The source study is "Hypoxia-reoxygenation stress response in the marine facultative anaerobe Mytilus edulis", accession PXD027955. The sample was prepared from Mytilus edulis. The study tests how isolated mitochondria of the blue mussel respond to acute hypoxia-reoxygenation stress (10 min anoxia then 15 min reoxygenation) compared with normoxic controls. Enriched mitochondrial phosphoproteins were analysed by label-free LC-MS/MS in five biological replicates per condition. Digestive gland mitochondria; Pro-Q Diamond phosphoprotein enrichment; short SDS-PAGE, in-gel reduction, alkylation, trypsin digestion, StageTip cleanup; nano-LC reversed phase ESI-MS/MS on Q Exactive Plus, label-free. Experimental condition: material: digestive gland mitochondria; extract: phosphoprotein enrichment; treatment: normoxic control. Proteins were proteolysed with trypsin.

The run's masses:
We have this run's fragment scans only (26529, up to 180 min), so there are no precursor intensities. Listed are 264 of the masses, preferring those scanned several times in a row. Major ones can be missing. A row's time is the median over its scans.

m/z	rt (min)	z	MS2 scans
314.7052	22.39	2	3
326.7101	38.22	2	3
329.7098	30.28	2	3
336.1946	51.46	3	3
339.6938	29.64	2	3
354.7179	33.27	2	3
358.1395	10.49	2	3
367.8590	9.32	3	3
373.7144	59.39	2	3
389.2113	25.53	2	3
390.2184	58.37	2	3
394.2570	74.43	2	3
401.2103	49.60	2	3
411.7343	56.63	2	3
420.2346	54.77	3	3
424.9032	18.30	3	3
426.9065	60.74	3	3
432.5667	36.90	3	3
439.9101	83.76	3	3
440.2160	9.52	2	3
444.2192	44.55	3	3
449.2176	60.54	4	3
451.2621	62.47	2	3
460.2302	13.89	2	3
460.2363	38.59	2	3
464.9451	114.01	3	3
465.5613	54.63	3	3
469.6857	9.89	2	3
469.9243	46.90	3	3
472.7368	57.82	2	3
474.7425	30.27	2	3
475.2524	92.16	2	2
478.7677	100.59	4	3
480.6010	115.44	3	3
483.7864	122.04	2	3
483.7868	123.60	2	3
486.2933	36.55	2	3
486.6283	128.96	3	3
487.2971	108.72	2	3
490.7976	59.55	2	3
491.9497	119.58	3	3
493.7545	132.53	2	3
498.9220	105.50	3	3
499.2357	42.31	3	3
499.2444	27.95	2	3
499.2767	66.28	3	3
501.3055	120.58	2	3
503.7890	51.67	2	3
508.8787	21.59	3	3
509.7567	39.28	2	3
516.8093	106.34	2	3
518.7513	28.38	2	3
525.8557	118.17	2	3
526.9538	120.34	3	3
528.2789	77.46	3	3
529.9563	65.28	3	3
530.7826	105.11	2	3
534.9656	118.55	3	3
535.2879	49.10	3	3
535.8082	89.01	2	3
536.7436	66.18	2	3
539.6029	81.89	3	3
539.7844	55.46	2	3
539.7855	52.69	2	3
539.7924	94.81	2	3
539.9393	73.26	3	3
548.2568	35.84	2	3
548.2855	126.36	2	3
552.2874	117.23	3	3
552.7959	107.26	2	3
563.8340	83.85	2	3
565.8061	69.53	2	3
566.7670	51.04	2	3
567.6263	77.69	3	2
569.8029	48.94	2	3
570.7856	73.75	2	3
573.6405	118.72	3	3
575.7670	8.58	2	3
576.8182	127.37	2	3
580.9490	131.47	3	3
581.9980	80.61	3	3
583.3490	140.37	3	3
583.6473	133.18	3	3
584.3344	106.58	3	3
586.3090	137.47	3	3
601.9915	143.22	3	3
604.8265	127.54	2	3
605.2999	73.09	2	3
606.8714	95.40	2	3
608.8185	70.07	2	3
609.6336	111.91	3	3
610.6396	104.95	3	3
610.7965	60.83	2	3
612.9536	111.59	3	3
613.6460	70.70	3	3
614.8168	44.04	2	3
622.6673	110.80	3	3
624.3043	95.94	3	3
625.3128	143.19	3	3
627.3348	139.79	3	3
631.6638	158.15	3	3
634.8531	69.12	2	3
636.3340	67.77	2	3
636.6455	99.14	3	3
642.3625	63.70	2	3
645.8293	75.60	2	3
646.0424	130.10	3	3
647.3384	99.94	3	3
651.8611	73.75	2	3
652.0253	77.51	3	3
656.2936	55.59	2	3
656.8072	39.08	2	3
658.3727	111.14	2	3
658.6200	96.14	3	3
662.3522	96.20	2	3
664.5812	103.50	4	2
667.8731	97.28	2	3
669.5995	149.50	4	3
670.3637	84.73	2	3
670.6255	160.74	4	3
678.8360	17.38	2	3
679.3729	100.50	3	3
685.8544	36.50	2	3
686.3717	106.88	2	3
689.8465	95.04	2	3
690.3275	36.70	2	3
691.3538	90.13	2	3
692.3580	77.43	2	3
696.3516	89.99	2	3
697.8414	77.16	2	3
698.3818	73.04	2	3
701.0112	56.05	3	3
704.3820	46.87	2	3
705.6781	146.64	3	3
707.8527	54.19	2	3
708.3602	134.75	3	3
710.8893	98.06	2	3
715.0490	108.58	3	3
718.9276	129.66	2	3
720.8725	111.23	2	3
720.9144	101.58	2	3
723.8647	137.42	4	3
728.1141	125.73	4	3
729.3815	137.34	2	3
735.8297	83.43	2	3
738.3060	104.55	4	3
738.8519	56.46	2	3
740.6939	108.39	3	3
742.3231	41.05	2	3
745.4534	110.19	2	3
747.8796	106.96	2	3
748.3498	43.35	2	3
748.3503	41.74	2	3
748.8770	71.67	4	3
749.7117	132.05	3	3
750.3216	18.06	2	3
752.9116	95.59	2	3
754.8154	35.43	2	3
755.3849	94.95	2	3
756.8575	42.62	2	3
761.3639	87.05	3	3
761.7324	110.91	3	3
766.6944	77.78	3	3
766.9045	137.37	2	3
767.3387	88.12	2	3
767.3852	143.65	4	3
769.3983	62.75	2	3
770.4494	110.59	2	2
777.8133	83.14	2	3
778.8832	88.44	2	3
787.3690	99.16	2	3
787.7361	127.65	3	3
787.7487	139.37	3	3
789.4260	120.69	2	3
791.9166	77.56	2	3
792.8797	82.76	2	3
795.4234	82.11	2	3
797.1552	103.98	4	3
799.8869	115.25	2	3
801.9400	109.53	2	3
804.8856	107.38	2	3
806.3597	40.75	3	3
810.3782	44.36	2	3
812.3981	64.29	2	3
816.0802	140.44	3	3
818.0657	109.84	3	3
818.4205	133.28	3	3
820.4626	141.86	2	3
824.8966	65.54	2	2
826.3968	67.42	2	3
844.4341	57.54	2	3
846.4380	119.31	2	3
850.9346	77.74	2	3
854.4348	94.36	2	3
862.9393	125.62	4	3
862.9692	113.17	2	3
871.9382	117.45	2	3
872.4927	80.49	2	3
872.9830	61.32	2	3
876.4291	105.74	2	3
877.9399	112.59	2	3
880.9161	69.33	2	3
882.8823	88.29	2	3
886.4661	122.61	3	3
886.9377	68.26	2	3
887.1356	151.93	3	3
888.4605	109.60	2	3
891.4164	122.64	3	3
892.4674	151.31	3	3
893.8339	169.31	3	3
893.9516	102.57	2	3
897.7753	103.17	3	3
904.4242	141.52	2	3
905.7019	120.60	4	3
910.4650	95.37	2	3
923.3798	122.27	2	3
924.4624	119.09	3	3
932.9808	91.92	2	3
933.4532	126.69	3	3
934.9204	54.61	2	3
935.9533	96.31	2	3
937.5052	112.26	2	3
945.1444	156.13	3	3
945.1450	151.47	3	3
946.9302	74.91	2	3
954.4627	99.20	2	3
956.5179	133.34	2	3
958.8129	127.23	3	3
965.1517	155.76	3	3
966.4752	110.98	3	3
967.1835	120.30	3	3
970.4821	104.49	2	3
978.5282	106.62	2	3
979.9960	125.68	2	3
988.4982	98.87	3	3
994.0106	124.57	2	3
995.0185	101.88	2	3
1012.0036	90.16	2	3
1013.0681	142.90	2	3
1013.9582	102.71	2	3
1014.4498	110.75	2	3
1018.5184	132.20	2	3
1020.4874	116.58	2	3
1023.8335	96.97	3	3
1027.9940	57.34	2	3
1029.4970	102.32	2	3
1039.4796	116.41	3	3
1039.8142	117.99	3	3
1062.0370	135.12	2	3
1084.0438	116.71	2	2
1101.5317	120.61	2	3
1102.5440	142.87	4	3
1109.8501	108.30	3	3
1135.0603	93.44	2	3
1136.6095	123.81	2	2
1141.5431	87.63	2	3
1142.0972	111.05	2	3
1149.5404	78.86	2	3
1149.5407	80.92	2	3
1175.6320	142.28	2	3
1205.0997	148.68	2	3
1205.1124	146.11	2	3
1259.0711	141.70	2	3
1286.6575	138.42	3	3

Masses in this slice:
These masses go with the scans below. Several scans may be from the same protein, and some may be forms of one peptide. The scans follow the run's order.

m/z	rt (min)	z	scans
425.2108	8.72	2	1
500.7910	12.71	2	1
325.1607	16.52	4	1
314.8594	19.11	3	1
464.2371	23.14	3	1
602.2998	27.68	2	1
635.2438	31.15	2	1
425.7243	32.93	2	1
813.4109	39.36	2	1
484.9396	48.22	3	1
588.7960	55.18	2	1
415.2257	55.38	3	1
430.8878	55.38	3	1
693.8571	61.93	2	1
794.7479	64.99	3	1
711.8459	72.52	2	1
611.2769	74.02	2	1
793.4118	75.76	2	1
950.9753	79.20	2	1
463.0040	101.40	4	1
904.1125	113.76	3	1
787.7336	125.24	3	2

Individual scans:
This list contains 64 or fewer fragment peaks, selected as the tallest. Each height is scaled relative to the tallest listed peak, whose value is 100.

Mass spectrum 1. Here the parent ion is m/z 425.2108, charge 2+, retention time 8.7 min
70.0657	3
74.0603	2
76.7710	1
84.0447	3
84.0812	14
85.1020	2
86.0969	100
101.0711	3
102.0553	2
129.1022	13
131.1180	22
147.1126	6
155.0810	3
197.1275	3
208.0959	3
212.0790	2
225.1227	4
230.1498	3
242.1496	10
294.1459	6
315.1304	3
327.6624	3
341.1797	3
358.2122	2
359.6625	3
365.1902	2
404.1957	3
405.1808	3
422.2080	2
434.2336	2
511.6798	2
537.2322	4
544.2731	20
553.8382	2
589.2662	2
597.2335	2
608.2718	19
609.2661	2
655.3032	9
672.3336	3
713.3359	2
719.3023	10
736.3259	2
What each peak is: immonium Q-NH3 (84.0447); immonium K-NH3 (84.0812); immonium L/I (86.0969); immonium Q (101.0711); y1-H2O (129.1022); y1 (147.1126); b2-NH3 (225.1227); y2-CH4SO (230.1498); b2 (242.1496); y2 (294.1459); internal-QAD (315.1304); y6-H2O++ (359.6625); y3-H2O (404.1957); y3-NH3 (405.1808); y3 (422.2080); y4 (537.2322); y5-CH4SO (544.2731); y5 (608.2718); y6-CH4SO (672.3336); y6-NH3 (719.3023); y6 (736.3259)
Putative peptide: LQADQM[Oxidation]K (0.99)

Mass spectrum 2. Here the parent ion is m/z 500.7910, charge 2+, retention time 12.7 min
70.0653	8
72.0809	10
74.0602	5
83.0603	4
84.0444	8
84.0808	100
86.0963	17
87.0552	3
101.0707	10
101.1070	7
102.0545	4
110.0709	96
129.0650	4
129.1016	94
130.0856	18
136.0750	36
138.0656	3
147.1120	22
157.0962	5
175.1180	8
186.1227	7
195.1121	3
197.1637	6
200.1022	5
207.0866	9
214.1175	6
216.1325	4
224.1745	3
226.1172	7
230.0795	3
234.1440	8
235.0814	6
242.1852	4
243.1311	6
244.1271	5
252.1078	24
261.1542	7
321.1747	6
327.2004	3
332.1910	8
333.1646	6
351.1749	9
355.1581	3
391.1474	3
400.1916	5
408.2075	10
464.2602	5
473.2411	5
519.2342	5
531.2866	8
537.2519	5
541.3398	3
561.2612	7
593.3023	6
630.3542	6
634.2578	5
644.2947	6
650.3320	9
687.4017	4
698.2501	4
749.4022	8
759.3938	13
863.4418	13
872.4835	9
What each peak is: immonium V (72.0809); immonium E-H2O (84.0444); immonium K-NH3 (84.0808); immonium L/I (86.0963); immonium N (87.0552); immonium Q (101.0707); a1 (101.1070); immonium E (102.0545); y1-H2O (129.1016); y1-NH3 (130.0856); y1 (147.1120); b2-H2O (224.1745); b2 (242.1852); y2-NH3 (244.1271); y2 (261.1542); y3 (332.1910); y5 (531.2866); y6 (630.3542); y7 (759.3938); y8 (872.4835)
Putative peptide: KLEVAQANK (0.99)

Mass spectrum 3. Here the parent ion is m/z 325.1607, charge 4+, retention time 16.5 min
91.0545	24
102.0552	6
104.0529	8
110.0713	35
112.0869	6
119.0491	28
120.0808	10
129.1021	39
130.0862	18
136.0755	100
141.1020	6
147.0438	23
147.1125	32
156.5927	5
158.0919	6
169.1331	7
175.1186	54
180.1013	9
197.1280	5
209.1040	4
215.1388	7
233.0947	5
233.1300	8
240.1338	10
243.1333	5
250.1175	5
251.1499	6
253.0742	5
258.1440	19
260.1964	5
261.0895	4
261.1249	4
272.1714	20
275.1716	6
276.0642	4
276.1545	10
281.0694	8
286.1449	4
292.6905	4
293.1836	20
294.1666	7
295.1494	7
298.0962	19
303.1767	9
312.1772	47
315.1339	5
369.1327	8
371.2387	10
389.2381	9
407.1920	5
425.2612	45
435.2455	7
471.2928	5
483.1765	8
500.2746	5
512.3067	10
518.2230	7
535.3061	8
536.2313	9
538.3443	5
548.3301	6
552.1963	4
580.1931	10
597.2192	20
What each peak is: immonium H (110.0713); immonium R-NH3 (112.0869); immonium Y (136.0755); y2++ (156.5927); y1-NH3 (158.0919); y1 (175.1186); y2-H2O (294.1666); y2-NH3 (295.1494); y2 (312.1772); internal-C[Carbamidomethyl]HA (369.1327); y3 (425.2612); internal-C[Carbamidomethyl]HAN (483.1765); y4 (538.3443)
Putative peptide: YC[Carbamidomethyl]HANNIIHR (0.90)

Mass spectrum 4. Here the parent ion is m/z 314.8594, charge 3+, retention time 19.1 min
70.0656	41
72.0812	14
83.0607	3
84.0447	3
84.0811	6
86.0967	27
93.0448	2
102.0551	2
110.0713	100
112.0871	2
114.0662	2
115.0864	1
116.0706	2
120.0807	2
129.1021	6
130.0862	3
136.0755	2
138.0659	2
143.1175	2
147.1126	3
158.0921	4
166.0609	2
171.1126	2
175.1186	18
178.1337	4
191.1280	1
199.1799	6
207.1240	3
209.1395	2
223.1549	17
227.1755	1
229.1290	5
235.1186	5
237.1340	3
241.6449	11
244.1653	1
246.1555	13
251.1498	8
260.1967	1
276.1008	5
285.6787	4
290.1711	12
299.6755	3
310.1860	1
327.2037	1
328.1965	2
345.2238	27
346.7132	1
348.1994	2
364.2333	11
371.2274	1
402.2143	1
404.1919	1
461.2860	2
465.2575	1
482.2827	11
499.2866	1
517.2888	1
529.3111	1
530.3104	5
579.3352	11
What each peak is: immonium P (70.0656); immonium V (72.0812); immonium L/I (86.0967); immonium H (110.0713); immonium R-NH3 (112.0871); internal-VA-CO (143.1175); y1-NH3 (158.0921); internal-VA (171.1126); y1 (175.1186); internal-IL-CO (199.1799); internal-PH-CO (207.1240); internal-HV-CO (209.1395); a2 (223.1549); internal-IL (227.1755); y2-NH3 (229.1290); internal-PH (235.1186); internal-HV (237.1340); y4++ (241.6449); y2 (246.1555); b2 (251.1498); y5++ (290.1711); b5++ (299.6755); y3-NH3 (328.1965); y3 (345.2238); y6++ (346.7132); internal-LPH (348.1994); b3 (364.2333); b4 (461.2860); y4-NH3 (465.2575); y4 (482.2827); y5 (579.3352)
Putative peptide: HILPHVAR (0.99)

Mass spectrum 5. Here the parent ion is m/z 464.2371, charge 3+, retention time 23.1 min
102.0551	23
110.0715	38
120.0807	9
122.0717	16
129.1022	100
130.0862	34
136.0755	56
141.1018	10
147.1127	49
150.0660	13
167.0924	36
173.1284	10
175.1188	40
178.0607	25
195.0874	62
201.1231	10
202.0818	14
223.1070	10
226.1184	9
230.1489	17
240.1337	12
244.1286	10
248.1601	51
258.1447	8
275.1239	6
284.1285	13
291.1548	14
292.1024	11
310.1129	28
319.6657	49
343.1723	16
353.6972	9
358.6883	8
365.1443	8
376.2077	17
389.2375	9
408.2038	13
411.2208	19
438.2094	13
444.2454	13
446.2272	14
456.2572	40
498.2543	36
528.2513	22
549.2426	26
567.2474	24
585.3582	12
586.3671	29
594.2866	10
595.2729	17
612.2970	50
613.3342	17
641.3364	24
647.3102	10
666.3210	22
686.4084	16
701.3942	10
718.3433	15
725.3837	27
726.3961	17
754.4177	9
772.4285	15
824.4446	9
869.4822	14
What each peak is: immonium E (102.0551); immonium H (110.0715); y1-H2O (129.1022); y1-NH3 (130.0862); immonium Y (136.0755); y1 (147.1127); a2 (167.0924); b2 (195.0874); internal-NS (202.0818); y2-H2O (230.1489); internal-KE-H2O (240.1337); internal-DK (244.1286); y2 (248.1601); internal-KE (258.1447); b5-H2O++ (275.1239); b5++ (284.1285); b3-H2O (292.1024); b3 (310.1129); internal-NSY (365.1443); y3 (411.2208); b4 (438.2094); y4 (498.2543); b5-H2O (549.2426); b5 (567.2474); y5-H2O (594.2866); y5-NH3 (595.2729); y5 (612.2970); b6 (666.3210); y6 (725.3837); y7 (824.4446)
Putative peptide: GHDKEVLNSYTK (0.99)
Probable second peptide in the scan: RADANILR, 2+, precursor 464.77. Ions: y1 (175.1188); b3 (343.1723); b5 (528.2513); y5 (586.3671); b6 (641.3364); y6 (701.3942); b7 (754.4177); y7 (772.4285)

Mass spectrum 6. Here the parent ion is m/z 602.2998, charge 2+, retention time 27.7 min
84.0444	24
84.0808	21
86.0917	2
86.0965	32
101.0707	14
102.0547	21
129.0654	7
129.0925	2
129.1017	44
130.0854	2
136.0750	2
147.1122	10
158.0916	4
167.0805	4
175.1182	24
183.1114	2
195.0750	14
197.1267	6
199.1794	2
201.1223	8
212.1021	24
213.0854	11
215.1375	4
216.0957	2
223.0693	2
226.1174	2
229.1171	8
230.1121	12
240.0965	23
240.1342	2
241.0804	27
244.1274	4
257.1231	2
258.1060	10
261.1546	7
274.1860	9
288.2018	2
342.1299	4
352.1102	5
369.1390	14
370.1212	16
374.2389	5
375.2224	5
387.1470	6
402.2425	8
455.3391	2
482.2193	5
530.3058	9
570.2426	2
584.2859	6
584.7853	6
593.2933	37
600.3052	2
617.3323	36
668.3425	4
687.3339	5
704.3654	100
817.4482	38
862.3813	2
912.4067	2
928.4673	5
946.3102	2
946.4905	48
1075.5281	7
What each peak is: immonium E-H2O (84.0444); immonium L/I (86.0965); a1 (101.0707); immonium E (102.0547); y1-NH3 (158.0916); y1 (175.1182); internal-LS-H2O (183.1114); internal-LS (201.1223); internal-SQ (216.0957); a2 (230.1121); b2-H2O (240.0965); b2-NH3 (241.0804); internal-QQ (257.1231); b2 (258.1060); y2 (274.1860); b3-H2O (369.1390); b3-NH3 (370.1212); b3 (387.1470); y3 (402.2425); b4-H2O (482.2193); y4 (530.3058); b5-NH3 (570.2426); precursor-H2O++ (593.2933); y5-NH3 (600.3052); y5 (617.3323); y6-NH3 (687.3339); y6 (704.3654); y7 (817.4482); b8-H2O (912.4067); y8 (946.4905); y9 (1075.5281)
Putative peptide: QEELSSQQVR (0.99)

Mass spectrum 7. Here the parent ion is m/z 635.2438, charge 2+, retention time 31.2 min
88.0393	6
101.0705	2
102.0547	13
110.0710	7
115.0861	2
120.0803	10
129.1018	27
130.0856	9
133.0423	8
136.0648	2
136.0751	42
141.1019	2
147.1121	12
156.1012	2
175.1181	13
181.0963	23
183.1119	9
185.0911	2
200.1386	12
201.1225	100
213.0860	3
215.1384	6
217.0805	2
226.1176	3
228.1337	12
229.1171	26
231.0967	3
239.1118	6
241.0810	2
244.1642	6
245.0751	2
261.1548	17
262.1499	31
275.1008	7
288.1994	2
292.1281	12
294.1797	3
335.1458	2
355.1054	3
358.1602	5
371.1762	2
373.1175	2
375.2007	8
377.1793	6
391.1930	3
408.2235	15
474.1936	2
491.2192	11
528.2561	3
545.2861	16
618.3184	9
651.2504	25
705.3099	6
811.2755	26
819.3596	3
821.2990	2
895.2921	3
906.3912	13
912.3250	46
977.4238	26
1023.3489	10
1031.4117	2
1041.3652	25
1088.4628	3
What each peak is: a1 (88.0393); immonium E (102.0547); immonium C(cam) (133.0423); y1 (175.1181); a2 (201.1225); internal-ET-H2O (213.0860); b2 (229.1171); internal-ET (231.0967); y2 (262.1499); b3 (358.1602); y3 (377.1793); y4-NH3 (474.1936); y4 (491.2192); y5 (651.2504); y6 (811.2755); y7-NH3 (895.2921); y7 (912.3250); y8-H2O (1023.3489); y8 (1041.3652)
Putative peptide: DLETC[Carbamidomethyl]C[Carbamidomethyl]NDSR (0.99)

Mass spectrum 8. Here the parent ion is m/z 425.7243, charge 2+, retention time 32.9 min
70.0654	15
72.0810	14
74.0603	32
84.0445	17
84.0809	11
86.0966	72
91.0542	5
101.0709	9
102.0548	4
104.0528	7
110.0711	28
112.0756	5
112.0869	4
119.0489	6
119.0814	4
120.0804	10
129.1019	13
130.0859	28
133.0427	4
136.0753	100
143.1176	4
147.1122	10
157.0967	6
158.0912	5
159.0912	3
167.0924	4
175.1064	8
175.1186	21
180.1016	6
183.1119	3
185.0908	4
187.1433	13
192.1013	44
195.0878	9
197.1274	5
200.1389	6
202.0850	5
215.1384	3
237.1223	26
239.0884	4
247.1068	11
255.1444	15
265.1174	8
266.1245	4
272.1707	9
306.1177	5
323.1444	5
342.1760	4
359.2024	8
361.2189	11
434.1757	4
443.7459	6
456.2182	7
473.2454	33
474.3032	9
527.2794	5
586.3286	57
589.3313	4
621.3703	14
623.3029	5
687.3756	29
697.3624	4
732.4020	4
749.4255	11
What each peak is: immonium P (70.0654); immonium T (74.0603); immonium L/I (86.0966); immonium R-NH3 (112.0869); immonium Y (136.0753); internal-SP-CO (157.0967); y1-NH3 (158.0912); y1 (175.1186); internal-SP (185.0908); internal-TL-CO (187.1433); internal-TL-H2O (197.1274); internal-TL (215.1384); b2-H2O (247.1068); y2-NH3 (255.1444); b2 (265.1174); y2 (272.1707); y3-NH3 (342.1760); y3 (359.2024); y4-NH3 (456.2182); y4 (473.2454); y5 (586.3286); y6 (687.3756)
Putative peptide: YTLNSPR (0.99)

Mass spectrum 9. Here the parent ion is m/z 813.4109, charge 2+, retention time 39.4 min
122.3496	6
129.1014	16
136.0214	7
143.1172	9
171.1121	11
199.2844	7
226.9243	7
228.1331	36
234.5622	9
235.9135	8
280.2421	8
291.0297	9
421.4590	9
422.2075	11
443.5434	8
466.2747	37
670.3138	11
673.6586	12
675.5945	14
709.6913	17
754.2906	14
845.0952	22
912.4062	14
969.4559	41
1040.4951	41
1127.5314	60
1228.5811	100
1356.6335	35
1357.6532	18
What each peak is: y1-H2O (129.1014); a2 (143.1172); b2 (171.1121); internal-VQ (228.1331); y3 (466.2747); y12-NH3++ (670.3138); y8 (969.4559); y9 (1040.4951); y10 (1127.5314); y11 (1228.5811); y12 (1356.6335)
Putative peptide: GIVQTSAGTTEDYRK (0.99)

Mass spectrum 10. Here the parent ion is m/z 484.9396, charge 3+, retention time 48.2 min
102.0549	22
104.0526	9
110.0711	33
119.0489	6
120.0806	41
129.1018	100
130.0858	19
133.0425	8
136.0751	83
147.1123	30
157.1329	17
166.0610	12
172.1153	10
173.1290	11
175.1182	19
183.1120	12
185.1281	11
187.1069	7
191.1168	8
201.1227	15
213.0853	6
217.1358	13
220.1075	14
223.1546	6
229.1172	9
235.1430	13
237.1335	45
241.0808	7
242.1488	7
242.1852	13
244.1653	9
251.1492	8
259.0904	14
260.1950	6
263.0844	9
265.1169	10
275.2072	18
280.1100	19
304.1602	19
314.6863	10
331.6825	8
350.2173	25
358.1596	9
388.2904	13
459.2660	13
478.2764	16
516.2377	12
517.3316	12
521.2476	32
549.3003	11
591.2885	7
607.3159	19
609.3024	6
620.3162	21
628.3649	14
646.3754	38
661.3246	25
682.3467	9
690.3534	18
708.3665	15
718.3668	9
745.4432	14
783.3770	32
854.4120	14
What each peak is: immonium E (102.0549); immonium H (110.0711); y1-H2O (129.1018); y1-NH3 (130.0858); y1 (147.1123); b2 (237.1335); y2 (275.2072); b5++ (304.1602); y5-H2O++ (314.6863); b3 (350.2173); internal-VEE (358.1596); y3 (388.2904); b4 (478.2764); y4 (517.3316); b5 (607.3159); y5-H2O (628.3649); y5 (646.3754); b6-H2O (690.3534); b6 (708.3665); y6 (745.4432)
Putative peptide: VHLQETVEELKK (0.99)

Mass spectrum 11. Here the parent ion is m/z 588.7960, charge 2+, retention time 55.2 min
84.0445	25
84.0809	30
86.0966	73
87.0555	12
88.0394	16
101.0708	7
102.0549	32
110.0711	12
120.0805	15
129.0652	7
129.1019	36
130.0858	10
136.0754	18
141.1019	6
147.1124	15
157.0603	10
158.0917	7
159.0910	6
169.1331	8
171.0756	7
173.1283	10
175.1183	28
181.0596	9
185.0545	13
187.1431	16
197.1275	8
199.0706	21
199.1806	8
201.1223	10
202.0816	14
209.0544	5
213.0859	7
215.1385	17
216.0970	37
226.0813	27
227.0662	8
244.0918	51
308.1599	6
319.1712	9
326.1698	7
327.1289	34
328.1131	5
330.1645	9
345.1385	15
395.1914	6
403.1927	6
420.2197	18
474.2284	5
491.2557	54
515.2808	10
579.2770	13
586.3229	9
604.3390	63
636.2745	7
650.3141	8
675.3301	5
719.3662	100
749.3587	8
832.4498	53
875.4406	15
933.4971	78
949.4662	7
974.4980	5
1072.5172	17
What each peak is: immonium E-H2O (84.0445); immonium L/I (86.0966); immonium N (87.0555); immonium E (102.0549); y1-NH3 (158.0917); y1 (175.1183); b2-NH3 (185.0545); b2 (202.0816); y5 (675.3301); y7 (875.4406); y8 (974.4980)
Putative peptide: SNVTVELEER picked at isotope +1 (0.50); SQEIIWDGTK (0.20)

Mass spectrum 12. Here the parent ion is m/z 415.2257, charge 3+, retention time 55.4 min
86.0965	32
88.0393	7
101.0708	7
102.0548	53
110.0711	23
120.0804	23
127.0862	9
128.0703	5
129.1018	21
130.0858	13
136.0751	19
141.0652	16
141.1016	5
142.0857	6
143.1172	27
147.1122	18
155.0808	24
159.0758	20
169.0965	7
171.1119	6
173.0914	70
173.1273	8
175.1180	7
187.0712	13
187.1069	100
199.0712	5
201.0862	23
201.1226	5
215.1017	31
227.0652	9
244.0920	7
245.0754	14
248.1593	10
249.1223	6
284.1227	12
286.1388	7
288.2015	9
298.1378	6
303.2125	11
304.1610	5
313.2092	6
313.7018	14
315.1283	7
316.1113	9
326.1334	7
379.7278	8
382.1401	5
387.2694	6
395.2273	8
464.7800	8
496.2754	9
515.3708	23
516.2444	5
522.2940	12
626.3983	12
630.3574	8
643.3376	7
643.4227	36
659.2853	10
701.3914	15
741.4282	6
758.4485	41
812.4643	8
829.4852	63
What each peak is: immonium L/I (86.0965); immonium D (88.0393); immonium Q (101.0708); immonium E (102.0548); y1-H2O (129.1018); y1-NH3 (130.0858); y1 (147.1122); a2 (173.0914); b2 (201.0862); internal-DVA (286.1388); y2 (303.2125); y5-NH3++ (313.7018); internal-ADQ (315.1283); b3 (316.1113); y6++ (379.7278); y8++ (464.7800); y9++ (522.2940); y5-NH3 (626.3983); y5 (643.4227); y6-NH3 (741.4282); y6 (758.4485); y7-NH3 (812.4643); y7 (829.4852)
Putative peptide: AEDVADQVLRK (0.99)

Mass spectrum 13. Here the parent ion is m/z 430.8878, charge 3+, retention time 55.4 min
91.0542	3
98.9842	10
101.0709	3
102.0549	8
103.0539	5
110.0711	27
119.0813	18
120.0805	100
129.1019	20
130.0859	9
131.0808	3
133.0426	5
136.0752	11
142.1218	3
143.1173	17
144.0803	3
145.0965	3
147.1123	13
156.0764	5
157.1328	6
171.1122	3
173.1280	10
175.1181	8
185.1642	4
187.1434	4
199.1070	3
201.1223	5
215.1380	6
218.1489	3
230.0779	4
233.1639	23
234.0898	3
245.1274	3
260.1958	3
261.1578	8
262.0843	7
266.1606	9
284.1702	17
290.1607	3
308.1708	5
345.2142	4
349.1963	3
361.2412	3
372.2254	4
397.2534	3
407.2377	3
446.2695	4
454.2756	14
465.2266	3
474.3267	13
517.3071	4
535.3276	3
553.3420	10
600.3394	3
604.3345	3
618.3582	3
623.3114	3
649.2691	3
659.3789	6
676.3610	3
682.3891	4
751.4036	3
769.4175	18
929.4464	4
What each peak is: immonium E (102.0549); immonium H (110.0711); immonium F (120.0805); y1-H2O (129.1019); y1-NH3 (130.0859); immonium C(cam) (133.0426); internal-GL-CO (143.1173); y1 (147.1123); internal-GL (171.1122); internal-LT-CO (187.1434); internal-LT (215.1380); a2 (233.1639); internal-TC[Carbamidomethyl]-CO (234.0898); b2 (261.1578); internal-TC[Carbamidomethyl] (262.0843); y2-H2O (266.1606); y2 (284.1702); internal-GLH (308.1708); y3 (397.2534); internal-VGLH (407.2377); y4 (454.2756); y8++ (465.2266); y5 (553.3420); y6 (682.3891); y7-H2O (751.4036); y7 (769.4175); y8 (929.4464)
Putative peptide: FLTC[Carbamidomethyl]SEVGLHK (0.99)

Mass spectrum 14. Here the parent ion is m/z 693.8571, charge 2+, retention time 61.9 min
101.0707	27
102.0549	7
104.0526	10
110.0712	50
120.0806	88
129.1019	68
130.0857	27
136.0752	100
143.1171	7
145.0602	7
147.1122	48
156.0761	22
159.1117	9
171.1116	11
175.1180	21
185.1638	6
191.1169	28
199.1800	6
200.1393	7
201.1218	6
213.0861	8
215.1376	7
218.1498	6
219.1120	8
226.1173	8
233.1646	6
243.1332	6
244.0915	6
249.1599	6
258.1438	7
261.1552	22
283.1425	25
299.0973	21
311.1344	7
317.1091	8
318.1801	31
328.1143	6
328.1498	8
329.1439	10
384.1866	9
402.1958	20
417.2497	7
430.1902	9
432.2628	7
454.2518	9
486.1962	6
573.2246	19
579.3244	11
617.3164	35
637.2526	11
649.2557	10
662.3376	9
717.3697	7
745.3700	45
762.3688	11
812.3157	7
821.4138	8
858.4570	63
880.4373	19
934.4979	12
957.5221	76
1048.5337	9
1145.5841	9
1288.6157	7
What each peak is: immonium Q (101.0707); immonium H (110.0712); immonium Y (136.0752); a2 (145.0602); y1 (175.1180); internal-SGI (258.1438); b4-H2O (299.0973); b4 (317.1091); a5 (402.1958); b5 (430.1902); y4 (454.2518); y5 (617.3164); y6 (745.3700); y7 (858.4570); y8 (957.5221)
Putative peptide: GDSGIVLQYAHAR (0.99)

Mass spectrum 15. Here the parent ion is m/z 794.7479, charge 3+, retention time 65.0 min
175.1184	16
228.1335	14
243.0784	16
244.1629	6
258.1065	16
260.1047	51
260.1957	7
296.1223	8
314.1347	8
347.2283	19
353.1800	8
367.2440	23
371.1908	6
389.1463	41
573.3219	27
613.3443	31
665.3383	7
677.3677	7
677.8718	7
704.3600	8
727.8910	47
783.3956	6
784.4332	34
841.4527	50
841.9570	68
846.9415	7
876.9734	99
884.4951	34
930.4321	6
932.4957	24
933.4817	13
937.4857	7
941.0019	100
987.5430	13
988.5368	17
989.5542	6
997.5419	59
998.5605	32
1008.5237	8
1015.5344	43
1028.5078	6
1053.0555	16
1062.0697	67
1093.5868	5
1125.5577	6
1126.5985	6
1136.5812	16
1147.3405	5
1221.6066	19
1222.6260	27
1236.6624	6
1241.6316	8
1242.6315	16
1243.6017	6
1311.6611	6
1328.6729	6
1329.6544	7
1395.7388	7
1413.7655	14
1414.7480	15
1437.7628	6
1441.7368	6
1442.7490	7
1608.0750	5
What each peak is: y1 (175.1184); internal-NI (228.1335); b2-NH3 (243.0784); internal-QE (258.1065); b2 (260.1047); internal-QEL-H2O (353.1800); internal-QEL (371.1908); b3 (389.1463); y6 (613.3443); y13++ (677.3677); y13++ iso1 (677.8718); y14++ (727.8910); y15++ (784.4332); y16++ (841.4527); y16++ iso1 (841.9570); y17++ (876.9734); y18-NH3++ (932.4957); y9-NH3 (937.4857); y18++ (941.0019); y19-H2O++ (988.5368); y19++ (997.5419); y10-NH3 (1008.5237); y20-H2O++ (1053.0555); y20++ (1062.0697); y11-NH3 (1136.5812); y14-NH3 (1437.7628)
Putative peptide: MQELQANITTVQAANRPGGQVR (0.90)
Probable second peptide in the scan: LPRPPPPEMPESLK, 2+, precursor 794.43. Ions: y2 (260.1957); y3 (347.2283); b3 (367.2440); y5 (573.3219); y6 (704.3600); b8 (884.4951); b9 (1015.5344); y11 (1221.6066); b11 (1241.6316); b13 (1441.7368)

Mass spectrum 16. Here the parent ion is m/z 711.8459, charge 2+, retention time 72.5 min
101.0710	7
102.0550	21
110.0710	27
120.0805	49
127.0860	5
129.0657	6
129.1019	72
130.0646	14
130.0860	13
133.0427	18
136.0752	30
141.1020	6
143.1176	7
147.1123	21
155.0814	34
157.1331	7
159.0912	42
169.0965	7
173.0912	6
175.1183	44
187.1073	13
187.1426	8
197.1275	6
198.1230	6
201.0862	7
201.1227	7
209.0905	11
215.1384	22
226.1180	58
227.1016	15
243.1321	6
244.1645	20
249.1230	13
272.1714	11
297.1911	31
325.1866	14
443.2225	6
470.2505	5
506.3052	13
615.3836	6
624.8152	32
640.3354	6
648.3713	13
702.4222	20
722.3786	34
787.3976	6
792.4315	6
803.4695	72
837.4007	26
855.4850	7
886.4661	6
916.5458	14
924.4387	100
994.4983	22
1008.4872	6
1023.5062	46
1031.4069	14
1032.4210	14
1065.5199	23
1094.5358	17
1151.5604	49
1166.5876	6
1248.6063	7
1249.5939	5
What each peak is: immonium E (102.0550); immonium F (120.0805); y1 (175.1183); internal-PGA (226.1180); internal-PGAV (325.1866); y4 (506.3052); y12++ (624.8152); y6 (722.3786); y7 (837.4007); y8 (924.4387); y9 (1023.5062); y10 (1094.5358); y11 (1151.5604); y12 (1248.6063)
Putative peptide: SSPGAVSDSEAFLR (0.99)

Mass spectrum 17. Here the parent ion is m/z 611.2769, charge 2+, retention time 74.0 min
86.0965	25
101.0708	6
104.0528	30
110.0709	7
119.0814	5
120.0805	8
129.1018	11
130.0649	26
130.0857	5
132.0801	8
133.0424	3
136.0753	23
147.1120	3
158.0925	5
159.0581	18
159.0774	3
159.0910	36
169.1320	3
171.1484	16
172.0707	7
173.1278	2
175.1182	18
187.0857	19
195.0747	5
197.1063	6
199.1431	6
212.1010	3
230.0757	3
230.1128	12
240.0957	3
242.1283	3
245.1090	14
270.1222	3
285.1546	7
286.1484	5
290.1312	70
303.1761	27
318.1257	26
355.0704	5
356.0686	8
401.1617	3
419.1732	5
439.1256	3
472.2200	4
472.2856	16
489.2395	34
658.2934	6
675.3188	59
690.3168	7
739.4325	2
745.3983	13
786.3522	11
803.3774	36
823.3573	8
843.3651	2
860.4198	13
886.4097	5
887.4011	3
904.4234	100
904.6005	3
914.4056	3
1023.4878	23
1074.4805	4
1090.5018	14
What each peak is: immonium Q (101.0708); immonium M (104.0528); y1-NH3 (158.0925); immonium W (159.0910); y1 (175.1182); internal-TQ-H2O (212.1010); internal-TQ (230.1128); y2-NH3 (286.1484); a2 (290.1312); y2 (303.1761); b2 (318.1257); b3-H2O (401.1617); b3 (419.1732); y4 (489.2395); y5-NH3 (658.2934); y5 (675.3188); y6-NH3 (786.3522); y6 (803.3774); y7-H2O (886.4097); y7-NH3 (887.4011); y7 (904.4234); y8 (1090.5018)
Putative peptide: MWTQWGEQR (0.99)

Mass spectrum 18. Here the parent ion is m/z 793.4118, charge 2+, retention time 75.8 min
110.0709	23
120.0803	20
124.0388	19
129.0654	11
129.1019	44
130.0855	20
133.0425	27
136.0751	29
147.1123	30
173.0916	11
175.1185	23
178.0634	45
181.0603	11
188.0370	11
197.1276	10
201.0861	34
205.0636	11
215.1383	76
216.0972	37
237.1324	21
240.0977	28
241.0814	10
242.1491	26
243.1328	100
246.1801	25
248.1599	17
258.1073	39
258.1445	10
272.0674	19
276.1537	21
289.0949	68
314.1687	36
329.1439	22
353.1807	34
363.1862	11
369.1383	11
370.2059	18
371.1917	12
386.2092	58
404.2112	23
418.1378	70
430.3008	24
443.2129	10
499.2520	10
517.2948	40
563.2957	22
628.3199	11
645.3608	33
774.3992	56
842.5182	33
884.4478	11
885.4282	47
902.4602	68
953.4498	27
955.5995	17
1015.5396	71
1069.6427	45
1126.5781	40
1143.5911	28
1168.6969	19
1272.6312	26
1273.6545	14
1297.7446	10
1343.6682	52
What each peak is: y1-H2O (129.1019); y1-NH3 (130.0855); y1 (147.1123); internal-EA-CO (173.0916); internal-EA (201.0861); a2 (215.1383); internal-EQ-H2O (240.0977); internal-QL (242.1491); b2 (243.1328); internal-EQ (258.1073); y2-H2O (258.1445); y2 (276.1537); b3 (314.1687); internal-AEQ (329.1439); internal-EQL-H2O (353.1807); internal-QLQ (370.2059); internal-EQL (371.1917); y3-H2O (386.2092); y3 (404.2112); b4 (443.2129); internal-EQLQ (499.2520); y4 (517.2948); y9-H2O++ (563.2957); y5-NH3 (628.3199); y5 (645.3608); y6 (774.3992); y7-H2O (884.4478); y7-NH3 (885.4282); y7 (902.4602); y8 (1015.5396); y9-NH3 (1126.5781); y9 (1143.5911); y10 (1272.6312); y11 (1343.6682)
Putative peptide: IEAEQLQEQLQEK (0.90)

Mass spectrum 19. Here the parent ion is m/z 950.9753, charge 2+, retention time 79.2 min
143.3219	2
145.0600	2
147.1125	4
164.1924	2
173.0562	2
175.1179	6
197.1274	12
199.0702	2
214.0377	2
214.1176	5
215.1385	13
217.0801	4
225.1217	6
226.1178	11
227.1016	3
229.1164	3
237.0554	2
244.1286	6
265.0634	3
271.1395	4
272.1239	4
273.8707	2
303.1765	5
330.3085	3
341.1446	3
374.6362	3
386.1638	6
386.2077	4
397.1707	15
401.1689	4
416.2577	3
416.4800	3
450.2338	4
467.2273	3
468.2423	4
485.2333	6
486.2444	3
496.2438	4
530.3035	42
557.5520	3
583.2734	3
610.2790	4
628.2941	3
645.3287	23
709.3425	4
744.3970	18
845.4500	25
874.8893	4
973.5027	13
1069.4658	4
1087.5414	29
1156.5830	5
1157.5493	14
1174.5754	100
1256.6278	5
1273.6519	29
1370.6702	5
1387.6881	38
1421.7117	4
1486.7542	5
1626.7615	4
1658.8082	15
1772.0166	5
What each peak is: internal-N[Deamidated]G-CO (145.0600); internal-N[Deamidated]G (173.0562); y1 (175.1179); internal-VN (214.1176); a2 (215.1385); b2-H2O (225.1217); internal-IN[Deamidated] (229.1164); internal-GVN (271.1395); internal-N[Deamidated]GV (272.1239); y2 (303.1765); internal-N[Deamidated]GVN (386.1638); b4-H2O (397.1707); y3 (416.2577); b5-H2O (496.2438); y4 (530.3035); b6-H2O (610.2790); b6 (628.2941); y5 (645.3287); b7-H2O (709.3425); y6 (744.3970); y7 (845.4500); y8 (973.5027); y9 (1087.5414); y10-H2O (1156.5830); b11 (1157.5493); y10 (1174.5754); b12 (1256.6278); y11 (1273.6519); y12-NH3 (1370.6702); y12 (1387.6881); y13 (1486.7542); y15 (1658.8082)
Putative peptide: EIN[Deamidated]GVNVSNQTVDNLQR (0.98)

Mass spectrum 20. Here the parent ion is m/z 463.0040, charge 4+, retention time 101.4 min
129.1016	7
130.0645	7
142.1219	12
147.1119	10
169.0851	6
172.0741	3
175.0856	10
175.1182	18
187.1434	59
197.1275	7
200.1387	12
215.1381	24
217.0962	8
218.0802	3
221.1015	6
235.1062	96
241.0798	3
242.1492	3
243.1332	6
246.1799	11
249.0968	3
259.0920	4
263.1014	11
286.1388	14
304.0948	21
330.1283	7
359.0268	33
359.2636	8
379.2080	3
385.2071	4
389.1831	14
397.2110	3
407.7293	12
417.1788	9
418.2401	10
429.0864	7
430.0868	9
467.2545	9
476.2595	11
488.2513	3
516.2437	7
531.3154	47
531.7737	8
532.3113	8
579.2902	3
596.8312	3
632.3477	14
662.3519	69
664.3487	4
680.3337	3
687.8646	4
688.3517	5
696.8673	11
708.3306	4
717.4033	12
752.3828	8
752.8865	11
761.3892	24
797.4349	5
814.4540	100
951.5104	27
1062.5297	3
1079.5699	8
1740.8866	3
What each peak is: y1 (175.1182); a2 (187.1434); b2-H2O (197.1275); b2 (215.1381); internal-EE-H2O (241.0798); internal-LQ (242.1492); internal-IE (243.1332); internal-EE (259.0920); internal-EEA (330.1283); internal-LQH (379.2080); y6++ (407.7293); y3 (418.2401); y7-H2O++ (467.2545); y7++ (476.2595); y8-NH3++ (531.7737); y9++ (596.8312); y10++ (632.3477); y11-H2O++ (687.8646); y11-NH3++ (688.3517); y11++ (696.8673); y5 (717.4033); y12-H2O++ (752.3828); y12-H2O++ iso1 (752.8865); y12++ (761.3892); y6-NH3 (797.4349); y6 (814.4540); y7 (951.5104); y8 (1079.5699)
Putative peptide: ITIEEALQHPWIKDR (0.99)

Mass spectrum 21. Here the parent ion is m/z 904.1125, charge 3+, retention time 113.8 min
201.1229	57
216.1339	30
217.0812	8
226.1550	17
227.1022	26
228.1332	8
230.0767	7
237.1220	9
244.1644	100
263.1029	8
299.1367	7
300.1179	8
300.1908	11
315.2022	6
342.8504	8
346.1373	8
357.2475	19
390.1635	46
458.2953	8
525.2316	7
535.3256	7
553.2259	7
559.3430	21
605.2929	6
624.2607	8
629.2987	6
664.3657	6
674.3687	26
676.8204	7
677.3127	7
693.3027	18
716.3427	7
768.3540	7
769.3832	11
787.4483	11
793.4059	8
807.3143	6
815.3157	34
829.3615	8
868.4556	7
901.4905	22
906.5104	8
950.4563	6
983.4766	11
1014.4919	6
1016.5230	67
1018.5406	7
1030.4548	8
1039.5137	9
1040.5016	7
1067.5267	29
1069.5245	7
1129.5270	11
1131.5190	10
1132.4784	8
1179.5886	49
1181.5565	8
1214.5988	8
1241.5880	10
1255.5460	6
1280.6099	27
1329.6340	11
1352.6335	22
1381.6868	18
What each peak is: b2 (201.1229); internal-SK (216.1339); internal-DT (217.0812); y2-H2O (226.1550); internal-PE (227.1022); internal-NL (228.1332); internal-DN (230.0767); y2 (244.1644); internal-FD (263.1029); b3 (300.1908); internal-VSK (315.2022); y3 (357.2475); internal-PEY (390.1635); y4 (458.2953); internal-PEYY (553.2259); y5 (559.3430); y6 (674.3687); y7 (787.4483); internal-PEYYFD (815.3157); y8 (901.4905); y9 (1016.5230); b9 (1067.5267); y10 (1179.5886); b10 (1214.5988); b11 (1329.6340); y12 (1381.6868)
Putative peptide: SLVSKPEYYFDTTYDNLDTTLPK (0.99)

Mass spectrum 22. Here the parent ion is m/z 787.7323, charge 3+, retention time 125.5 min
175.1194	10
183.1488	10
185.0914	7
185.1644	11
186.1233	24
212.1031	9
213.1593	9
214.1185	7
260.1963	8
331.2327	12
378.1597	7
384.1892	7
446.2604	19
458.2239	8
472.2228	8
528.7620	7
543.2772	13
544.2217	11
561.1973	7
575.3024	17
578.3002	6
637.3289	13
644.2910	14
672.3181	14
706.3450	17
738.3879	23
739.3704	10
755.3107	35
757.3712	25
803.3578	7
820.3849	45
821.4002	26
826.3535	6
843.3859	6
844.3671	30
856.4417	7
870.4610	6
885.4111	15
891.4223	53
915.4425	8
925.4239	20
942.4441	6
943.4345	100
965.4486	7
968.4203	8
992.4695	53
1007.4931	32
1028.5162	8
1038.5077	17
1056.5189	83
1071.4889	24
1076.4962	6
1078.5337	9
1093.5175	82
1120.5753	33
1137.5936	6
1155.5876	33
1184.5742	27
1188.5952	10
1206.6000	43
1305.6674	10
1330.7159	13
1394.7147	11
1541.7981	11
What each peak is: no assignments
Putative peptide: unidentified

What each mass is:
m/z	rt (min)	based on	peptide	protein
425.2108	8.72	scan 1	LQADQM[Oxidation]K	Dynactin subunit 1 (A0A8S3PUC1)
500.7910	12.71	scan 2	KLEVAQANK	Dynactin subunit 1 (A0A8S3PUC1)
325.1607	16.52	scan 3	YC[Carbamidomethyl]HANNIIHR	Peripheral plasma membrane protein CASK (A0A8S3TPR1)
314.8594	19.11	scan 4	HILPHVAR	ERV29 (A0A8S3QGC0)
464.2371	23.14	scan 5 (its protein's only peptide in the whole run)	GHDKEVLNSYTK	Small ribosomal subunit protein uS10m (A0A8S3Q755) (rests on one peptide)
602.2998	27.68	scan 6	QEELSSQQVR	Dynactin subunit 1 (A0A8S3PUC1)
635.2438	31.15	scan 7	DLETC[Carbamidomethyl]C[Carbamidomethyl]NDSR	Dynactin subunit 1 (A0A8S3PUC1)
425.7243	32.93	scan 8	YTLNSPR	phytanoyl-CoA dioxygenase (A0A8S3R9S9)
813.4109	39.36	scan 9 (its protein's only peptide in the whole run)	GIVQTSAGTTEDYRK	Coiled-coil domain-containing protein 51 (A0A8S3VBE9) (rests on one peptide)
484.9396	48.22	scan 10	VHLQETVEELKK	Peripheral plasma membrane protein CASK (A0A8S3TPR1)
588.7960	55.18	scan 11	SNVTVELEER picked at isotope +1 (uncertain)	CSK (A0A8S3SHB1), if the peptide is right
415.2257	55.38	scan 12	AEDVADQVLRK	ERV29 (A0A8S3QGC0)
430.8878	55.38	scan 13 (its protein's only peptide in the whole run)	FLTC[Carbamidomethyl]SEVGLHK	Transmembrane protein 135 N-terminal domain-containing protein (A0A8S3TDJ6) (rests on one peptide)
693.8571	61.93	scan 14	GDSGIVLQYAHAR	Probable arginine--tRNA ligase, mitochondrial (A0A8S3UL20)
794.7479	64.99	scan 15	MQELQANITTVQAANRPGGQVR	Dynactin subunit 1 (A0A8S3PUC1)
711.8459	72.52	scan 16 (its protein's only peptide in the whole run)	SSPGAVSDSEAFLR	XPO7 (A0A8S3T0P3) (rests on one peptide)
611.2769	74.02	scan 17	MWTQWGEQR	ERV29 (A0A8S3QGC0)
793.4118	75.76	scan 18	IEAEQLQEQLQEK	Metalloendopeptidase OMA1, mitochondrial (A0A8S3SBE8)
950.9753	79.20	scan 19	EIN[Deamidated]GVNVSNQTVDNLQR	Peripheral plasma membrane protein CASK (A0A8S3TPR1)
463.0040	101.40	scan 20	ITIEEALQHPWIKDR	Peripheral plasma membrane protein CASK (A0A8S3TPR1)
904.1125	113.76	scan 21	SLVSKPEYYFDTTYDNLDTTLPK	CSK (A0A8S3SHB1)
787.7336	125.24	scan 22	not assigned	-

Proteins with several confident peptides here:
- Scans 1, 2, 6, 7 and 15: 5 peptides of Dynactin subunit 1 (MEDL_2336, A0A8S3PUC1). These scans cover residues 629-637, 840-849, 1054-1063, 1153-1159 and 1259-1280 of its 1593 residues.
- Scans 3, 10, 19 and 20: 4 peptides of Peripheral plasma membrane protein CASK (MEDL_45082, A0A8S3TPR1). These scans cover residues 179-188, 312-326, 332-343 and 578-594 of its 887 residues.
- Scans 4, 12 and 17: 3 peptides of ERV29 (MEDL_10644, A0A8S3QGC0). These scans cover residues 11-21, 24-31 and 45-53 of its 270 residues.